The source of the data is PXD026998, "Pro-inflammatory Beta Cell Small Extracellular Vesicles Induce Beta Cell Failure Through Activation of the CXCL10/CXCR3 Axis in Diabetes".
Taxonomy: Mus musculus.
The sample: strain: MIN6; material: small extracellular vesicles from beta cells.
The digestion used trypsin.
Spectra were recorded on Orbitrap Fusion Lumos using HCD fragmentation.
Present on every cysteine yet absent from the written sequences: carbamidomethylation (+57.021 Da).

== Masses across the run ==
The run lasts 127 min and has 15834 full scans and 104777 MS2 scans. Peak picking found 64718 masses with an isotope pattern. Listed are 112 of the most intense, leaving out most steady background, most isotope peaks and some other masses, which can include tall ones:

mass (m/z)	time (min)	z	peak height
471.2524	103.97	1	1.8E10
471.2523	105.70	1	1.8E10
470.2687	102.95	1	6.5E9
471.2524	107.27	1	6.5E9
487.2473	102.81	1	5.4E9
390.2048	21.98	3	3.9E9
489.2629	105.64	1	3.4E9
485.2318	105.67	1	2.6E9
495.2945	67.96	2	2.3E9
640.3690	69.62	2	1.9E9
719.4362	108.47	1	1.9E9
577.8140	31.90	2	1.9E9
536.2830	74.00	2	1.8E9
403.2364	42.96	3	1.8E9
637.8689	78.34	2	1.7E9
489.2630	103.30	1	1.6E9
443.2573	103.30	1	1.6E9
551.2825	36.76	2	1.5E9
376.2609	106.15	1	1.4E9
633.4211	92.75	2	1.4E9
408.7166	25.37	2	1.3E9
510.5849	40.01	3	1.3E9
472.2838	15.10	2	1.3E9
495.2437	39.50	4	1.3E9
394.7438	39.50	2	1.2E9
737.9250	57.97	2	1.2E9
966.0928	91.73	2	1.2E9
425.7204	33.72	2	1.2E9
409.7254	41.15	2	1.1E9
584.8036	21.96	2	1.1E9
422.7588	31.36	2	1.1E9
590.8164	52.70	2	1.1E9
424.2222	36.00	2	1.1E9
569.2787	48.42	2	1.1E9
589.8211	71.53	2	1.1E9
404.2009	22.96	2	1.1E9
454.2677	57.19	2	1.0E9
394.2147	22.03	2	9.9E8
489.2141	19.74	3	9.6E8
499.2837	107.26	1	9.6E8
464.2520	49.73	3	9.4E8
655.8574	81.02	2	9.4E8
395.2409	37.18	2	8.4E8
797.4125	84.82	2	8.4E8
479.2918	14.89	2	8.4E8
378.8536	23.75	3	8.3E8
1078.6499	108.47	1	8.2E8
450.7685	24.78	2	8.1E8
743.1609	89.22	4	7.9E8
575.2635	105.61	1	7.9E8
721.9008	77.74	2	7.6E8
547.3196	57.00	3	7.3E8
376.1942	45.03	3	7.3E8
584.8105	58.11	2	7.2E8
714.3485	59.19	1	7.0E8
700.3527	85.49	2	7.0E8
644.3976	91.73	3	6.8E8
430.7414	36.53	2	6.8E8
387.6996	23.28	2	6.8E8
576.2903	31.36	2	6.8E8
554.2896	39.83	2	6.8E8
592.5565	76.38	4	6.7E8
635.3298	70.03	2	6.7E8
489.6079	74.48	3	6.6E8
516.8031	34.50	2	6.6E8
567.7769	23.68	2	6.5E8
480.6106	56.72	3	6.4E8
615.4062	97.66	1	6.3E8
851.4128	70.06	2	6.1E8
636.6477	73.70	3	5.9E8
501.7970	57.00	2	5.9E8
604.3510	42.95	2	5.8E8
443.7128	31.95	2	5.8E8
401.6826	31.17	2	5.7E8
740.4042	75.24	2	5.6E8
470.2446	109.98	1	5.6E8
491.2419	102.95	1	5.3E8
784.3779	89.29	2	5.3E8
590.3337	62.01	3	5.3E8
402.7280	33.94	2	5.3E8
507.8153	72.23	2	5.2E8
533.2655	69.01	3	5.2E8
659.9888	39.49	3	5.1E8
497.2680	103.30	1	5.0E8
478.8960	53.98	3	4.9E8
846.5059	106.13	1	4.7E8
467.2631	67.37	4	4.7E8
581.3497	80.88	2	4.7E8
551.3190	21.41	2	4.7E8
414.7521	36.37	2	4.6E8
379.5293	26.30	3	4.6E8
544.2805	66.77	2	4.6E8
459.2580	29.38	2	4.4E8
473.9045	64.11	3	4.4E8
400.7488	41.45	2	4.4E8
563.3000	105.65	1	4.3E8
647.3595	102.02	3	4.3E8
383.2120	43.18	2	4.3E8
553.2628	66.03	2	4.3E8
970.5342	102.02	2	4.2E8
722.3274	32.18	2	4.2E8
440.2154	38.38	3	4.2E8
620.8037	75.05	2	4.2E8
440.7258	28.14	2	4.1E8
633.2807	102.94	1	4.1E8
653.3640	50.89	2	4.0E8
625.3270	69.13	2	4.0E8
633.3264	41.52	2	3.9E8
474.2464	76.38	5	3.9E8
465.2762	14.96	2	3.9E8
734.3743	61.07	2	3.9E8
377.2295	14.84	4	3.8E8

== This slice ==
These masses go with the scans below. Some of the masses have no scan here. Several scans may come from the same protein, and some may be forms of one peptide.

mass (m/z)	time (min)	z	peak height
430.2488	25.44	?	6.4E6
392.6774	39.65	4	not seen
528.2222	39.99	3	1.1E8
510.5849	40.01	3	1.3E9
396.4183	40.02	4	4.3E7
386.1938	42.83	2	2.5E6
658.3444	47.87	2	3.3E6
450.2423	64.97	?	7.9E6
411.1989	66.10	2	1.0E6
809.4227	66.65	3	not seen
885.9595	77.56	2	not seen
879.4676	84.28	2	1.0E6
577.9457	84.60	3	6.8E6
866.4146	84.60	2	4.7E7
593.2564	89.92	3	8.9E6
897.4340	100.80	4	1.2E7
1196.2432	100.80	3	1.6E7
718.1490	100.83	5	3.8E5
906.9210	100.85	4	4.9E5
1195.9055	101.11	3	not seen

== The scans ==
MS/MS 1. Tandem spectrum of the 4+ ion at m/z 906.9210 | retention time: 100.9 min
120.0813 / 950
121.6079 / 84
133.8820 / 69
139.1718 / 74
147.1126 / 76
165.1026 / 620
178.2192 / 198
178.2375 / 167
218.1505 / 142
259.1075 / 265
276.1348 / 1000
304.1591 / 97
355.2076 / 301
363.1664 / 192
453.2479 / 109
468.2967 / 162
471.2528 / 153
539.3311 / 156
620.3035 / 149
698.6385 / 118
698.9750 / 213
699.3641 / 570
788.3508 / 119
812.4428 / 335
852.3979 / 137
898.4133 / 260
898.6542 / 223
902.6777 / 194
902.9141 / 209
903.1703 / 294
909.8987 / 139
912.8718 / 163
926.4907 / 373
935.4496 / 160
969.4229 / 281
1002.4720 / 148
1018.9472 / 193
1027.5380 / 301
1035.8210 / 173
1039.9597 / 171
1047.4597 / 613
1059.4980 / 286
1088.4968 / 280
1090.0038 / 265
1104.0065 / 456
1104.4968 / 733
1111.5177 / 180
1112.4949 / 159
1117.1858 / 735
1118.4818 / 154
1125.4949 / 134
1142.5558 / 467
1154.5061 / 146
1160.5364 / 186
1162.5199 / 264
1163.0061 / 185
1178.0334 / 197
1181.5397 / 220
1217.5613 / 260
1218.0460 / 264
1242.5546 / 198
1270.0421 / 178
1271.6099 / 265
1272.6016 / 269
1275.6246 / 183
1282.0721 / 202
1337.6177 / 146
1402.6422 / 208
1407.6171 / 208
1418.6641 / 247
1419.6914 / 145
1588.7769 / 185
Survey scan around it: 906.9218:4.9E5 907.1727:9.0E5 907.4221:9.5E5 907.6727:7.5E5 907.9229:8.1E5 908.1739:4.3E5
What each peak is:
120.0813,imm. F
147.1126,y1
218.1505,y2
259.1075,b2-NH3
276.1348,b2
355.2076,y3
363.1664,b3
468.2967,y4
539.3311,y5
620.3035,b6
699.3641,y6
812.4428,y7
902.6777,precursor-NH3++++
926.4907,y8
935.4496,b9
1002.4720,y26+++
1027.5380,y9
1117.1858,y30+++
1142.5558,y10
1181.5397,y20++
1271.6099,y11
1418.6641,y12
1588.7769,y14
Putative peptide: FQSSAVMALQEACEAYLVGLFEDTNLCAIHAK, carrying a calcium ion in place of two protons (+37.947 Da) at an undetermined site, 90%

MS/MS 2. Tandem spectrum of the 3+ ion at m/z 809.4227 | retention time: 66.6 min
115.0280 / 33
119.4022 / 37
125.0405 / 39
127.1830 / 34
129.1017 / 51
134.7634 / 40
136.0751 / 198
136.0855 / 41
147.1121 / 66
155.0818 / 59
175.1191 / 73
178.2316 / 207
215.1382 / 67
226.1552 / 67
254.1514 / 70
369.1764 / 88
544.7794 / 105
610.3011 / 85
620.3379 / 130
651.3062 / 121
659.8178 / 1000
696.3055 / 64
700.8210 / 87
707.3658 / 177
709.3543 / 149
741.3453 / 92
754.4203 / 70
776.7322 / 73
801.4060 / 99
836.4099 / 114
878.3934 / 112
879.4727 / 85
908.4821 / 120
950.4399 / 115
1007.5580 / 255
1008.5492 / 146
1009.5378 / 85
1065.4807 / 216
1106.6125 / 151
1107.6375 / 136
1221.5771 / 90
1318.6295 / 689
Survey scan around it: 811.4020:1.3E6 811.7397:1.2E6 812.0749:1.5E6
What each peak is:
155.0818,internal GP
175.1191,y1
215.1382,a2
254.1514,internal PGV
369.1764,internal PGVD
620.3379,y6
651.3062,y13-NH3++
659.8178,y13++
707.3658,y7
709.3543,y14++
754.4203,b7
836.4099,y8
908.4821,b9
950.4399,y9
1007.5580,b10
1065.4807,y10
1106.6125,b11
1221.5771,y12
1318.6295,y13
Putative peptide: ELVQVQGPGVVPGVDNESASSSIR selected as M+2, 90%

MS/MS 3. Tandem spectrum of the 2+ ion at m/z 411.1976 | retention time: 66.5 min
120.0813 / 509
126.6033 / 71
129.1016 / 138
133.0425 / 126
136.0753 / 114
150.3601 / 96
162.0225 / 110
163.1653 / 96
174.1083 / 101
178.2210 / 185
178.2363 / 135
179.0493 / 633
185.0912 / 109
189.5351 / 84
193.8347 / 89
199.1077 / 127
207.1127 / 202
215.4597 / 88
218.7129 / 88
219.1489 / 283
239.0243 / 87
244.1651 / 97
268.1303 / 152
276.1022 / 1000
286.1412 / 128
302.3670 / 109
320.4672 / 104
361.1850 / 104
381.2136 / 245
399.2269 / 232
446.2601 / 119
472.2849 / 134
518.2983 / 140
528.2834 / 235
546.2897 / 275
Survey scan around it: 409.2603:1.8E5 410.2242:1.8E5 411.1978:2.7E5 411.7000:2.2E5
What each peak is:
120.0813,imm. F
133.0425,imm. C(cam)
179.0493,y1
185.0912,internal PS
199.1077,b2
268.1303,b3-H2O
276.1022,y2
286.1412,b3
381.2136,b4-H2O
399.2269,b4
518.2983,a5
528.2834,b5-H2O
546.2897,b5
Putative peptide: TPSLFPC, 95%

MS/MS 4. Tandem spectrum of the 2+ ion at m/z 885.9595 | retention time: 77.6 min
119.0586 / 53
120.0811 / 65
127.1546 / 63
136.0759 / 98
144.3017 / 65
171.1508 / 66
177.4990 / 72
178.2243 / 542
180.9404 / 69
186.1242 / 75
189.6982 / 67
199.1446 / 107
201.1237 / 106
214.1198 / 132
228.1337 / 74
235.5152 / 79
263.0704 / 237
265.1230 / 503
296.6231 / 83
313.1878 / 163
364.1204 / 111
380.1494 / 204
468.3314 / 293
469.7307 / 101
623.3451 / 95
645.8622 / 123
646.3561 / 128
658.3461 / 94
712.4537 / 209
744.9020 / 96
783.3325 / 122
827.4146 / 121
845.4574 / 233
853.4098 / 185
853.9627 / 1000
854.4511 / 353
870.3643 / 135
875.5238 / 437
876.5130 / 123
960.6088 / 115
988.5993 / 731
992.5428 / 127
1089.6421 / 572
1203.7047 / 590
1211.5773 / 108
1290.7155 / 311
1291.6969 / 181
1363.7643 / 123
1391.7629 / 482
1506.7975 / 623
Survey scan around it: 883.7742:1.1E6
What each peak is:
120.0811,imm. F
136.0759,imm. Y
171.1508,a2
199.1446,b2
201.1237,y2-CH4SO
263.0704,internal DM[Oxidation]
265.1230,y2
364.1204,internal TDM[Oxidation]
380.1494,y3
468.3314,b4
645.8622,b11++
712.4537,b6
744.9020,b13-H2O++
783.3325,y7
827.4146,b14++
853.9627,precursor-CH4SO++
875.5238,b7
960.6088,a8
988.5993,b8
1089.6421,b9
1203.7047,b10
1290.7155,b11
1391.7629,b12
1506.7975,b13
Putative peptide: VVIRPFYLTNSTDM[Oxidation]V, 99%

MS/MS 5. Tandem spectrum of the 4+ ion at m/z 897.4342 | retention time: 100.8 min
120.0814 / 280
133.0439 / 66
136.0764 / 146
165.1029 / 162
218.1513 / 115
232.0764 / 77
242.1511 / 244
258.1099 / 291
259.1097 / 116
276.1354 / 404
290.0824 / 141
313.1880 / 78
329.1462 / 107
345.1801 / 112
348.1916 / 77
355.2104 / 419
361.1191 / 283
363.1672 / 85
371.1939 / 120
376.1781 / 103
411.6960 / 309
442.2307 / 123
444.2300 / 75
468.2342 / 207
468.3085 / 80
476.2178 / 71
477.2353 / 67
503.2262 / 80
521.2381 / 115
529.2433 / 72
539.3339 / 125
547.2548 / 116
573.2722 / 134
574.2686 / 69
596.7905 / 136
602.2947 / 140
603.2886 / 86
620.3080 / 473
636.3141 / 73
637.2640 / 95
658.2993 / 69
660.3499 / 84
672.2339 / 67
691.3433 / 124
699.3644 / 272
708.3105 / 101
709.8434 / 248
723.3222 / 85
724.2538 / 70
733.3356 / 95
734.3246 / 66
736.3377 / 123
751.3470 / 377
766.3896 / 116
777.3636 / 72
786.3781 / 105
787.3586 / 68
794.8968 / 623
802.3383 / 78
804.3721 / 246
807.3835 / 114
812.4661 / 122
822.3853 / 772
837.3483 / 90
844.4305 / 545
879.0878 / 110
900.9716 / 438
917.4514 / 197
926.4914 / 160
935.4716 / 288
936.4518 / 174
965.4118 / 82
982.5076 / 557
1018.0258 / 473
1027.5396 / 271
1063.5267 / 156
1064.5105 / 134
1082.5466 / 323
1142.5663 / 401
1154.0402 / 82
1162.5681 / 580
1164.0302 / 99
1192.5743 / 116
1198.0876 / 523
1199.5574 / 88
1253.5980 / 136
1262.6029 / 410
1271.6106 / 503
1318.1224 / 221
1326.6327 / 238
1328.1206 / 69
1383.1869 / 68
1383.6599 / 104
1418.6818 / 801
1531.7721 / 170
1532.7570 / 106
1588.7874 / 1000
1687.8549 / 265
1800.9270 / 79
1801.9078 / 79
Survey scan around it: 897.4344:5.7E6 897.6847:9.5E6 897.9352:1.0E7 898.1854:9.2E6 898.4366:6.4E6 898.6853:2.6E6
Relative to scan 1, the neutral mass is about 37.95 Da lighter. The peaks in common include scan 1's y5, y6, y8, y9, y10, y11, y12 and y14. Shifted by that mass, divided by the ion's charge: that scan's y20++ to 1162.5681.
What each peak is:
120.0814,imm. F
133.0439,imm. C(cam)
136.0764,imm. Y
218.1513,y2
232.0764,internal AC
242.1511,internal LQ
258.1099,internal QE
259.1097,b2-NH3
276.1354,b2
290.0824,internal CE
313.1880,internal ALQ
329.1462,internal QEA
345.1801,internal SSAV
348.1916,internal AYL
355.2104,y3
361.1191,internal EAC
363.1672,b3
371.1939,internal LQE
442.2307,internal ALQE
444.2300,internal MALQ
477.2353,internal EAYL
503.2262,b5-H2O
521.2381,b5
539.3339,y5
602.2947,b6-H2O
620.3080,b6
636.3141,y11++
699.3644,y6
709.8434,y12++
733.3356,b7-H2O
734.3246,b7-NH3
751.3470,b7
766.3896,y13++
786.3781,y14-NH3++
794.8968,y14++
804.3721,b8-H2O
822.3853,b8
844.4305,y15++
900.9716,y16++
917.4514,b9-H2O
926.4914,y8
935.4716,b9
982.5076,y17++
1018.0258,y18++
1027.5396,y9
1063.5267,b10
1082.5466,y19++
1142.5663,y10
1154.0402,y20-NH3++
1162.5681,y20++
1192.5743,b11
1198.0876,y21++
1253.5980,y11-H2O
1262.6029,y22++
1271.6106,y11
1318.1224,y23-NH3++
1326.6327,y23++
1383.1869,y24++
1418.6818,y12
1531.7721,y13
1588.7874,y14
1687.8549,y15
1800.9270,y16
Putative peptide: FQSSAVMALQEACEAYLVGLFEDTNLCAIHAK, 99%

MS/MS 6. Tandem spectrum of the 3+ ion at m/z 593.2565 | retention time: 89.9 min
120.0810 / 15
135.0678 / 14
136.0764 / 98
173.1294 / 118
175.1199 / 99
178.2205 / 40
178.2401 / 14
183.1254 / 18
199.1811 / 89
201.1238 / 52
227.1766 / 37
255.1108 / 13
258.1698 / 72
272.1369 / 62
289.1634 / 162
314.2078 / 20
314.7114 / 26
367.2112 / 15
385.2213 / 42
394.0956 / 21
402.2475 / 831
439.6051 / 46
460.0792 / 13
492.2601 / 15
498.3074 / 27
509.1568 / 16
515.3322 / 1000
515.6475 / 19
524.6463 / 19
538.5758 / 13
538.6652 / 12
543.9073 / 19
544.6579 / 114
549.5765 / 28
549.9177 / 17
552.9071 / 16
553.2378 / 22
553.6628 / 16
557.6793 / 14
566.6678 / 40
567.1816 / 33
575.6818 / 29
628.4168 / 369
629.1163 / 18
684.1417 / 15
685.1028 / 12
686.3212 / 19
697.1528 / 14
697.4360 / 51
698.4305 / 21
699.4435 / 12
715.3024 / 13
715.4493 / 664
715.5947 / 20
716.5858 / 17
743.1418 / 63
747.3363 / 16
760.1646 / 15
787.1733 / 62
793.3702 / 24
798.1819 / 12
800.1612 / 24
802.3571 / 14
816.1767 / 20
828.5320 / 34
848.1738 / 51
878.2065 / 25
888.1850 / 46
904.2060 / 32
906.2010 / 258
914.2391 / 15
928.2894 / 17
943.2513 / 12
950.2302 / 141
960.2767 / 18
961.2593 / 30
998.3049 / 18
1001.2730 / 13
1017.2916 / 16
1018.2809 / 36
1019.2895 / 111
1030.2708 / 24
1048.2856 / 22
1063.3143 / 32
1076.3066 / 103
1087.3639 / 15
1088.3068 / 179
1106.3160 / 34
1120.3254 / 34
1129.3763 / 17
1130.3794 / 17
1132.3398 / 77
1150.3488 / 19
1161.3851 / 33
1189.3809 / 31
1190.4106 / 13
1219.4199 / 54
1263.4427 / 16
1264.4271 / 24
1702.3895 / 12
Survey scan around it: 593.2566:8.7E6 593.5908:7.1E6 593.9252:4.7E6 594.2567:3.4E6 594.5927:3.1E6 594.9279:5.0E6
What each peak is:
136.0764,imm. Y
173.1294,internal LS-CO
175.1199,y1
199.1811,internal LI-CO
201.1238,internal LS
227.1766,internal LI
258.1698,y4++
272.1369,y2-NH3
289.1634,y2
314.2078,internal LSL
314.7114,y5++
385.2213,y3-NH3
402.2475,y3
498.3074,y4-NH3
515.3322,y4
549.5765,y13+++
628.4168,y5
697.4360,y6-H2O
715.4493,y6
828.5320,y7
950.2302,b7
1063.3143,b8
1132.3398,b9-H2O
1150.3488,b9
Putative peptide: MPCTEDYLSLILNR, carrying an iron(III) ion in place of three protons (+52.911 Da) at an undetermined site, 90%

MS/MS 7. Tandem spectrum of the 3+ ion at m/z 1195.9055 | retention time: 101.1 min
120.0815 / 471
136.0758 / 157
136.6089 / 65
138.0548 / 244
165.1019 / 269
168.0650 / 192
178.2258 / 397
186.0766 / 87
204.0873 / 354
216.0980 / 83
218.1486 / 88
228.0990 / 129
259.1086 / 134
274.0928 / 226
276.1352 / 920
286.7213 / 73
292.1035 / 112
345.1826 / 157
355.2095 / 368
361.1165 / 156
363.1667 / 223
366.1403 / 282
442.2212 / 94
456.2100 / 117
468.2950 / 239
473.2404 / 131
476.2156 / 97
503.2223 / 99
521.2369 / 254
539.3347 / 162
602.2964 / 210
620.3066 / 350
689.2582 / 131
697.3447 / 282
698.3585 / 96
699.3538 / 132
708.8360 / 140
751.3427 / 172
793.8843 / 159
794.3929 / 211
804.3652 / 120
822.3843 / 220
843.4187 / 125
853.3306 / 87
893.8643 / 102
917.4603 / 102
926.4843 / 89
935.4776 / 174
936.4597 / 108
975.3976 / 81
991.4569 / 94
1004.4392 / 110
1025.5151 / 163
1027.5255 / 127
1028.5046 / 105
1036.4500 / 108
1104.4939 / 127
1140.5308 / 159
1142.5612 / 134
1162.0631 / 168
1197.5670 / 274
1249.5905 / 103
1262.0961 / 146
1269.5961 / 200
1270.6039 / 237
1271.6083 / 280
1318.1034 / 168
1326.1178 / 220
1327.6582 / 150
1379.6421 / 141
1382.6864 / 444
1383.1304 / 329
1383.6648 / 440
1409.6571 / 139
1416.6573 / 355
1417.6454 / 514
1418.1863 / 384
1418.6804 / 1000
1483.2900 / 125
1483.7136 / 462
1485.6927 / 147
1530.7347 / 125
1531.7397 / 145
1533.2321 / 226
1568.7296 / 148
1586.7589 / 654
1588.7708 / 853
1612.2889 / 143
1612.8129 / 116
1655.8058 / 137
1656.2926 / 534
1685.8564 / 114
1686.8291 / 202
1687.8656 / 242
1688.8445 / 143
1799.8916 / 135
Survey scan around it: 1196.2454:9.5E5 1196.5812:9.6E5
What each peak is:
120.0815,imm. F
136.0758,imm. Y
218.1486,y2
259.1086,b2-NH3
276.1352,b2
355.2095,y3
361.1165,internal EAC
363.1667,b3
468.2950,y4
503.2223,b5-H2O
521.2369,b5
539.3347,y5
602.2964,b6-H2O
620.3066,b6
699.3538,y6
926.4843,y8
1027.5255,y9
1142.5612,y10
1271.6083,y11
1318.1034,y23++
1418.6804,y12
1483.7136,y26++
1531.7397,y13
1533.2321,y27++
1568.7296,y28++
1588.7708,y14
1612.2889,y29++
1655.8058,y30++
1687.8656,y15
Putative peptide: FQSSAVM[Oxidation]ALQ[Ammonia-loss]EACEAYLVGLFEDTNLCAIHAK, 35%; alternatively other, 65%

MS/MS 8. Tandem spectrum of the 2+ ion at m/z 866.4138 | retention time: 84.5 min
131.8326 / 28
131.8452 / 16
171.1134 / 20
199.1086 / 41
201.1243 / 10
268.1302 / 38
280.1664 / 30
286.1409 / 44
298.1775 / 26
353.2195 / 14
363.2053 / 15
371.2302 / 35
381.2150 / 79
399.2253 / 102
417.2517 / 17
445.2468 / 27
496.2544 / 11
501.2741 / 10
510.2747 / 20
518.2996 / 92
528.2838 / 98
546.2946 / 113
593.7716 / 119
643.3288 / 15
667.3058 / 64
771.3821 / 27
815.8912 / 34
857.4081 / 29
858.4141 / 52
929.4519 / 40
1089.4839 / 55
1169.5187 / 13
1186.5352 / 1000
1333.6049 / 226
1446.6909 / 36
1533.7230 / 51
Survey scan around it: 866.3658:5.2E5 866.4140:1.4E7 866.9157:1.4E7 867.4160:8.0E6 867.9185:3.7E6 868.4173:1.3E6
Compared with scan 3, this peptide measures about 910.43 Da heavier. Shared peaks include scan 3's b2, b3, b4 and b5. Moved by the same mass: that scan's y2 to 1186.5352 (y11 here).
What each peak is:
171.1134,a2
199.1086,b2
201.1243,internal SL
268.1302,b3-H2O
280.1664,internal PSL-H2O
286.1409,b3
298.1775,internal PSL
371.2302,a4
381.2150,b4-H2O
399.2253,b4
445.2468,internal PSLF
496.2544,y4
518.2996,a5
528.2838,b5-H2O
546.2946,b5
593.7716,y11++
643.3288,y5
667.3058,y12++
771.3821,y7
815.8912,y15++
857.4081,precursor-H2O++
858.4141,y8
929.4519,y9
1169.5187,y11-NH3
1186.5352,y11
1333.6049,y12
1446.6909,y13
1533.7230,y14
Putative peptide: TPSLFPCASGAFSSFR, 99%

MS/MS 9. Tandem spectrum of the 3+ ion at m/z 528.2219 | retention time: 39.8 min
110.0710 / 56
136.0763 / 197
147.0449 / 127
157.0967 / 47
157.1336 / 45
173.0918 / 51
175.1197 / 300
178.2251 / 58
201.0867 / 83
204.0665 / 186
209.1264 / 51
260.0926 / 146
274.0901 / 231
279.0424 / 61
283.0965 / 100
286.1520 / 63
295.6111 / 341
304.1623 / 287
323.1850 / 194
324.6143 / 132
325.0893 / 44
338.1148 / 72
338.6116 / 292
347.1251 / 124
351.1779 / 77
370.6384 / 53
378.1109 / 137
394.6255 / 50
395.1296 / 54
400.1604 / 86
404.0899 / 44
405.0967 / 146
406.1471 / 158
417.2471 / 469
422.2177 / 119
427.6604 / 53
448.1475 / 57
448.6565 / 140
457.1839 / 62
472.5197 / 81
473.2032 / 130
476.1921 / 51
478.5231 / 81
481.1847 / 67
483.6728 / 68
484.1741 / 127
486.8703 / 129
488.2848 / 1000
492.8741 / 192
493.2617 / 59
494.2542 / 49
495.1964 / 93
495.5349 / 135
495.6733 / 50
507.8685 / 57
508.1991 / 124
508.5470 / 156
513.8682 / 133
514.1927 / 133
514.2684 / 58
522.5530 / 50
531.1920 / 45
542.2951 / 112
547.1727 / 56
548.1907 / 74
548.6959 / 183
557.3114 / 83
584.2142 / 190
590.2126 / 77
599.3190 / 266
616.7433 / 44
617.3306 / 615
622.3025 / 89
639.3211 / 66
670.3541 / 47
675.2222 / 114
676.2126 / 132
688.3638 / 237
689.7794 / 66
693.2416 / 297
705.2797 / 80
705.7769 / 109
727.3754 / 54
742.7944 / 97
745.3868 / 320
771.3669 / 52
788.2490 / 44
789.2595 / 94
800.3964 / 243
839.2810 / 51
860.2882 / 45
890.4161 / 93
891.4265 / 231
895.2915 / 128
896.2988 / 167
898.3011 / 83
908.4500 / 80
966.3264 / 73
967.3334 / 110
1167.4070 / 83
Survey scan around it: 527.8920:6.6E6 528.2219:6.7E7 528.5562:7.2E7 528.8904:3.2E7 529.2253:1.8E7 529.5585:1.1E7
What each peak is:
110.0710,imm. H
136.0763,imm. Y
157.0967,b2
175.1197,y1
209.1264,y3++
286.1520,y2-H2O
304.1623,y2
323.1850,a4
351.1779,b4
417.2471,y3
422.2177,b5
448.1475,b9++
457.1839,y12+++
476.1921,y13+++
483.6728,b10++
488.2848,y4
495.1964,y14+++
495.5349,y14+++ isotope
522.5530,precursor-NH3+++
548.1907,b11++
599.3190,y5-H2O
616.7433,y11++
617.3306,y5
670.3541,y6-H2O
688.3638,y6
727.3754,y7-H2O
745.3868,y7
891.4265,y8-NH3
895.2915,b9
908.4500,y8
966.3264,b10
Putative peptide: VGGHAAEYGAEALER plus an iron(III) ion in place of three protons (+52.911 Da), site not determined, 90%

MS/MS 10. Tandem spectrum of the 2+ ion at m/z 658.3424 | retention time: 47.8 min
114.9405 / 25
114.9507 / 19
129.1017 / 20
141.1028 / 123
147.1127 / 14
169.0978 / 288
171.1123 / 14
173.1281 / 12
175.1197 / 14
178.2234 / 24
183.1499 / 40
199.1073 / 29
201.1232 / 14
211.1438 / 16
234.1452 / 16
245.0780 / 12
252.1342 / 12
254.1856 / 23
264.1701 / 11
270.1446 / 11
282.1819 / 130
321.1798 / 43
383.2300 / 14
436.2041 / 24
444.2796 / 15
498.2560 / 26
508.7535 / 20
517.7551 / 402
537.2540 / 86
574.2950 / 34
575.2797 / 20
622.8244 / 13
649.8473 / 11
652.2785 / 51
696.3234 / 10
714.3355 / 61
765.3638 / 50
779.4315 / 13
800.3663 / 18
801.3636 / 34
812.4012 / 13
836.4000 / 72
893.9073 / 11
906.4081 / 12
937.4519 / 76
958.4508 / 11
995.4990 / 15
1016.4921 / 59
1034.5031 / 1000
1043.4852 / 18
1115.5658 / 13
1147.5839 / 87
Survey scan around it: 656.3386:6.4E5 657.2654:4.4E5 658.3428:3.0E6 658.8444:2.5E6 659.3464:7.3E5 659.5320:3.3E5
What each peak is:
129.1017,y1-H2O
141.1028,a2
147.1127,y1
169.0978,b2
171.1123,internal PT-CO
183.1499,internal PI-CO
199.1073,internal PT
211.1438,internal PI
234.1452,y2
252.1342,internal PTA-H2O
254.1856,a3
264.1701,b3-H2O
270.1446,internal PTA
282.1819,b3
321.1798,y3
383.2300,internal IPTA
436.2041,y4
498.2560,internal PTALD
508.7535,y10-H2O++
517.7551,y10++
537.2540,y5
574.2950,y11++
622.8244,y12++
652.2785,y6
765.3638,y7
779.4315,b8
836.4000,y8
937.4519,y9
995.4990,b10
1016.4921,y10-H2O
1034.5031,y10
1147.5839,y11
Putative peptide: APIPTALDTN[Deamidated]SSK, 99%

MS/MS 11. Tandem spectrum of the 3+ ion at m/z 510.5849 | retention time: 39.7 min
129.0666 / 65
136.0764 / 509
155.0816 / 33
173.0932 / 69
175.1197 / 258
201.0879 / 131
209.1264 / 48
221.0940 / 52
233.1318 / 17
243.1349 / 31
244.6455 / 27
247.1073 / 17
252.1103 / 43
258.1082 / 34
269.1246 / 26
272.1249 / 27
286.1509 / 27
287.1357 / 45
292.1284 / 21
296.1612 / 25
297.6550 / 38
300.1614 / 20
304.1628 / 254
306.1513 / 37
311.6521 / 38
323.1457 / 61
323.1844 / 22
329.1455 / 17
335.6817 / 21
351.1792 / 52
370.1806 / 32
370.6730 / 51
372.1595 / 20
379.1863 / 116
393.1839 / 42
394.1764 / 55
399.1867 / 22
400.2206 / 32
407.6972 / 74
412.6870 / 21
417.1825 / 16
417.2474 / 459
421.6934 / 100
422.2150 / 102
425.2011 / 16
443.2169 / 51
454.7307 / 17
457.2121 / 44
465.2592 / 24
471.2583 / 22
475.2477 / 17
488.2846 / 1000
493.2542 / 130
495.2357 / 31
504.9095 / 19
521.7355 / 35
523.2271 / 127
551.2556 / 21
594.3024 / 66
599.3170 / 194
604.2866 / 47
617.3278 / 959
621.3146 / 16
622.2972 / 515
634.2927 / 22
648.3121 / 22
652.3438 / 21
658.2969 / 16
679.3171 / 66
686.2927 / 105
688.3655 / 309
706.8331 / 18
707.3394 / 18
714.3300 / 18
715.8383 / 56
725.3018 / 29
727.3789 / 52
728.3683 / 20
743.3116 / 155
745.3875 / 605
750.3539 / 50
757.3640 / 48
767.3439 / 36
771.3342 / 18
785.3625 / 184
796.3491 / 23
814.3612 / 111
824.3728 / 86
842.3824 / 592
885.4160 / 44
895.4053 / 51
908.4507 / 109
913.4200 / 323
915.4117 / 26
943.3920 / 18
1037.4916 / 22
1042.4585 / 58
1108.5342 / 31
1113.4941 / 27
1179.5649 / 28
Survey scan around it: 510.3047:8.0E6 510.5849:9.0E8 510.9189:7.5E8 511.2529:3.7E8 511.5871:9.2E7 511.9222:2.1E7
Compared with scan 9, this peptide measures about 52.91 Da lighter. Shared peaks include that scan's y2, y3, y3++, y4, y5, y6, y7 and y8. Moved by the same mass, divided by the ion's charge: that scan's b9 to 842.3824, b9++ to 421.6934, b10 to 913.4200, b10++ to 457.2121, b11++ to 521.7355.
What each peak is:
129.0666,internal GA
136.0764,imm. Y
173.0932,internal AE-CO
175.1197,y1
201.0879,internal AE
209.1264,y3++
221.0940,internal YG
243.1349,internal LE
244.6455,y4++
252.1103,internal GGH
258.1082,internal GAE
272.1249,internal AAE
286.1509,y2-H2O
287.1357,y2-NH3
292.1284,internal YGA
300.1614,y5-H2O++
304.1628,y2
311.6521,b7++
323.1457,internal GGHA
323.1844,a4
329.1455,internal GAEA
335.6817,y6-H2O++
351.1792,b4
393.1839,b8++
400.2206,y3-NH3
412.6870,b9-H2O++
417.2474,y3
421.6934,b9++
422.2150,b5
443.2169,internal EALE
454.7307,y8++
457.2121,b10++
465.2592,a6
471.2583,y4-NH3
475.2477,b6-H2O
488.2846,y4
493.2542,b6
504.9095,precursor-NH3+++
521.7355,b11++
594.3024,a7
599.3170,y5-H2O
604.2866,b7-H2O
617.3278,y5
622.2972,b7
688.3655,y6
706.8331,y14-H2O++
707.3394,y14-H2O++ isotope
715.8383,y14++
727.3789,y7-H2O
745.3875,y7
757.3640,a8
767.3439,b8-H2O
785.3625,b8
824.3728,b9-H2O
842.3824,b9
895.4053,b10-H2O
908.4507,y8
913.4200,b10
1037.4916,y9
1042.4585,b11
1108.5342,y10
1113.4941,b12
1179.5649,y11
Putative peptide: VGGHAAEYGAEALER, 99%

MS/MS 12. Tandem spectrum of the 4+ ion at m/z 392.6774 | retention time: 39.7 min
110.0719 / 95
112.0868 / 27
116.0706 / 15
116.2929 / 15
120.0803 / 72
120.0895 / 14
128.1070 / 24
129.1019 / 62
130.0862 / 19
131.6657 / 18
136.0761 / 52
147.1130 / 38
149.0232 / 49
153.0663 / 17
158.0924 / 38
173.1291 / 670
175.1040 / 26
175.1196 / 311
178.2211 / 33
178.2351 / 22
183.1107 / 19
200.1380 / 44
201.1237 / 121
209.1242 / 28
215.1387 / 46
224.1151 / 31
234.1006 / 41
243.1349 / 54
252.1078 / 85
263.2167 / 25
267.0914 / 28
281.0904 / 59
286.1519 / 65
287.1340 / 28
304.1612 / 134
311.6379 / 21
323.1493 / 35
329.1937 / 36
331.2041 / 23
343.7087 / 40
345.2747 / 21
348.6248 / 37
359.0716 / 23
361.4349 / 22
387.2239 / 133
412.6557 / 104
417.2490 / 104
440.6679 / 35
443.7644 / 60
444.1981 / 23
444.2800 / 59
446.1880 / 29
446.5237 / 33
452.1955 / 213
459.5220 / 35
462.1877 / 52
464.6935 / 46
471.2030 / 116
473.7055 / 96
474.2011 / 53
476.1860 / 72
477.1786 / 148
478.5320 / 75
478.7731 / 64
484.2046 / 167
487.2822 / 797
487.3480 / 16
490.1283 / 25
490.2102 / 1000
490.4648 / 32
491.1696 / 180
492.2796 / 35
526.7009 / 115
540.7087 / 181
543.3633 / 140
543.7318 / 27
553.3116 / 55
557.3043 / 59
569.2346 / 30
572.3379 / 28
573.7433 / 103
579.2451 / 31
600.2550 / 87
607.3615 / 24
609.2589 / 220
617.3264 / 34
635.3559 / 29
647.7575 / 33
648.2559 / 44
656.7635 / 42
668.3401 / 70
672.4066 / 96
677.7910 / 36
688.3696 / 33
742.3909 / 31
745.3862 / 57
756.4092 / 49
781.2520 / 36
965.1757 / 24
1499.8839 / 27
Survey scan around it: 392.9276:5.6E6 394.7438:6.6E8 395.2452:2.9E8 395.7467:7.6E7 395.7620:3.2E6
Against scan 11, this peptide measures about 37.95 Da heavier. Recurring here: scan 11's y1, y2, y3, y3++, y5, y6 and y7. Shifted by that mass, divided by the ion's charge: scan 11's b9++ to 440.6679, b10++ to 476.1860, b11++ to 540.7087.
What each peak is:
110.0719,imm. H
112.0868,imm. R-NH3
129.1019,a2
136.0761,imm. Y
158.0924,y1-NH3
175.1196,y1
209.1242,y3++
252.1078,internal GGH
286.1519,y2-H2O
287.1340,y2-NH3
304.1612,y2
323.1493,internal GGHA
417.2490,y3
440.6679,b9++
452.1955,y12+++
471.2030,y13+++
476.1860,b10++
490.2102,y14+++
540.7087,b11++
573.7433,y10++
600.2550,y11-H2O++
609.2589,y11++
617.3264,y5
677.7910,y12++
688.3696,y6
745.3862,y7
Putative peptide: VGGHAAEYGAEALER + a calcium ion in place of two protons (+37.947 Da) (site open), 90%

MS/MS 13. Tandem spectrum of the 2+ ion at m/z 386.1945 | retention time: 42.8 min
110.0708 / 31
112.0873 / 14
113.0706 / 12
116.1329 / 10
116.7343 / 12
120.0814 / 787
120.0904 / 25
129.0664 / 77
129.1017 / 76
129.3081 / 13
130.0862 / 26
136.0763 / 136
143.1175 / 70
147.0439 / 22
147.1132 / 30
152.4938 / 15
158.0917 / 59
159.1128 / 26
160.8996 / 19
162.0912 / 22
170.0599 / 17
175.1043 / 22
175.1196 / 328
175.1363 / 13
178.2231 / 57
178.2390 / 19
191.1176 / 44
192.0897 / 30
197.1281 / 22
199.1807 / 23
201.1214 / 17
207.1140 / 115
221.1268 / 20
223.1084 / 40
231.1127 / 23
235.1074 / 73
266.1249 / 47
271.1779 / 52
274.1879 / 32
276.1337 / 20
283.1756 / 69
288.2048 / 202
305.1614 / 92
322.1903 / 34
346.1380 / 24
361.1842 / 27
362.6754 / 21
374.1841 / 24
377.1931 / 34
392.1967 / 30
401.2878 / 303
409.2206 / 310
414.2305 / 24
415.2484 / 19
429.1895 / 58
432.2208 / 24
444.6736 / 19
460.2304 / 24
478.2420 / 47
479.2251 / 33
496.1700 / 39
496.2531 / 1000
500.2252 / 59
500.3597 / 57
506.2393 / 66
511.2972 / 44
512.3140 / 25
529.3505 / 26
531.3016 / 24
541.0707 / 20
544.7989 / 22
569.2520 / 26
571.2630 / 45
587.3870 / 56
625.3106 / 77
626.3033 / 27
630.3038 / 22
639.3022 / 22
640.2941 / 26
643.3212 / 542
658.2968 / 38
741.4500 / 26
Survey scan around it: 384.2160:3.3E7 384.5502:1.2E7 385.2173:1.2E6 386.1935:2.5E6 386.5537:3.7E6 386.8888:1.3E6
What each peak is:
112.0873,imm. R-NH3
120.0814,imm. F
129.0664,b2
158.0917,y1-NH3
175.1196,y1
207.1140,internal FS-CO
235.1074,internal FS
276.1337,b3
305.1614,y2-NH3
322.1903,y2
377.1931,precursor-H2O++
392.1967,y3-NH3
409.2206,y3
478.2420,y4-H2O
479.2251,y4-NH3
496.2531,y4
625.3106,y5-H2O
643.3212,y5
Putative peptide: GAFSSFR, 98%

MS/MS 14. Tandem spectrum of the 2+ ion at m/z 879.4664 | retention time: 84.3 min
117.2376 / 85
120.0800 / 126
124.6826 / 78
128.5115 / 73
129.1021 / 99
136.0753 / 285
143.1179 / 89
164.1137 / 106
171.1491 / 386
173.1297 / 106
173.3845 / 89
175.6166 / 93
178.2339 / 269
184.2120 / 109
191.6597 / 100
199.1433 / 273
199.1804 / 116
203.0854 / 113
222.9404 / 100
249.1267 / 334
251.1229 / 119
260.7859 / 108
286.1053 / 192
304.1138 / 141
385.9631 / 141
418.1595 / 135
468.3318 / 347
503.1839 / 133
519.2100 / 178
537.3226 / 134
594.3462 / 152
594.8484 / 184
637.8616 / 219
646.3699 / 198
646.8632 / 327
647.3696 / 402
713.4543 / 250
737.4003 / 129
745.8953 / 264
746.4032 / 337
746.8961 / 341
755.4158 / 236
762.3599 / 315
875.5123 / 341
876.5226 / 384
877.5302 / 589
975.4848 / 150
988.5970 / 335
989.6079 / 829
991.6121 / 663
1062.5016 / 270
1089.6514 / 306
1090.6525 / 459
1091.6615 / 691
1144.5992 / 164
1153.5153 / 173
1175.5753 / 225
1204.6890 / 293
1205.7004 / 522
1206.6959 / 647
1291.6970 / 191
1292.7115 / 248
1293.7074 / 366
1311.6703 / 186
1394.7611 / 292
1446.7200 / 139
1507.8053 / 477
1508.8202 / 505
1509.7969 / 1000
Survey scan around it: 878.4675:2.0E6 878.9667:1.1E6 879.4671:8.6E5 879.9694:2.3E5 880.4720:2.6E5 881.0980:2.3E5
What each peak is:
120.0800,imm. F
136.0753,imm. Y
171.1491,a2
199.1433,b2
249.1267,y2
286.1053,internal TN[Deamidated]S-H2O
304.1138,internal TN[Deamidated]S
468.3318,b4
875.5123,b7
876.5226,b7 isotope
877.5302,b7 2nd isotope
988.5970,b8
989.6079,b8 isotope
1089.6514,b9
1090.6525,b9 isotope
1091.6615,b9 2nd isotope
1204.6890,b10
1205.7004,b10 isotope
1206.6959,b10 2nd isotope
1291.6970,b11
1292.7115,b11 isotope
1293.7074,b11 2nd isotope
1507.8053,b13
1508.8202,b13 isotope
Putative peptide: VVIRPFYLTN[Deamidated]STDMV selected as M+2, 65%; alternatively VVIRPFYLTNSTDMV selected as M+3, 15%; alternatively other, 20%
A deamidated peptide is hard to tell from a heavier isotope of the unmodified one.

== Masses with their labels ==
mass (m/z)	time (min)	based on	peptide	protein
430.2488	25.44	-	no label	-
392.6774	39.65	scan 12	VGGHAAEYGAEALER with a calcium ion in place of two protons (+37.947 Da) (unlocalised)	-
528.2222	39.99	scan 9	VGGHAAEYGAEALER and an iron(III) ion in place of three protons (+52.911 Da), position not fixed by the fragments	-
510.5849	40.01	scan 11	VGGHAAEYGAEALER	-
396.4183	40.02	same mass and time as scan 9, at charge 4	VGGHAAEYGAEALER with an iron(III) ion in place of three protons (+52.911 Da) (unlocalised)	-
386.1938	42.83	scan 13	GAFSSFR	Lgals3bp
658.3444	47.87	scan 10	APIPTALDTN[Deamidated]SSK	Lgals3bp
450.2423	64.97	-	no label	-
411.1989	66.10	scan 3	TPSLFPC	Lgals3bp
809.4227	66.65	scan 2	ELVQVQGPGVVPGVDNESASSSIR selected as M+2	Pacc1
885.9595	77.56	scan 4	VVIRPFYLTNSTDM[Oxidation]V	Lgals3bp
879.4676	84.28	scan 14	VVIRPFYLTN[Deamidated]STDMV selected as M+2 (uncertain)	Lgals3bp, if the peptide is right
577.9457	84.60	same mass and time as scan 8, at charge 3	TPSLFPCASGAFSSFR	Lgals3bp
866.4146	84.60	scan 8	TPSLFPCASGAFSSFR	Lgals3bp
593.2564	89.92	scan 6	MPCTEDYLSLILNR and an iron(III) ion in place of three protons (+52.911 Da), position not fixed by the fragments	-
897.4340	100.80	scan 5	FQSSAVMALQEACEAYLVGLFEDTNLCAIHAK	H3c1
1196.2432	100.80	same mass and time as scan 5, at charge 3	FQSSAVMALQEACEAYLVGLFEDTNLCAIHAK	H3c1
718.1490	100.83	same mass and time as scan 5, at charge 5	FQSSAVMALQEACEAYLVGLFEDTNLCAIHAK	H3c1
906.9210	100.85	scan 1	FQSSAVMALQEACEAYLVGLFEDTNLCAIHAK + a calcium ion in place of two protons (+37.947 Da) (site open)	H3c1
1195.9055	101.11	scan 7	FQSSAVM[Oxidation]ALQ[Ammonia-loss]EACEAYLVGLFEDTNLCAIHAK (only a guess)	H3c1, if the peptide is right

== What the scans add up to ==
- Scans 3, 4, 8, 10 and 13: 5 peptides of Galectin-3-binding protein (Lgals3bp, Q07797). These scans cover residues 534-577 of its 577 residues. Scan 14 may belong here too.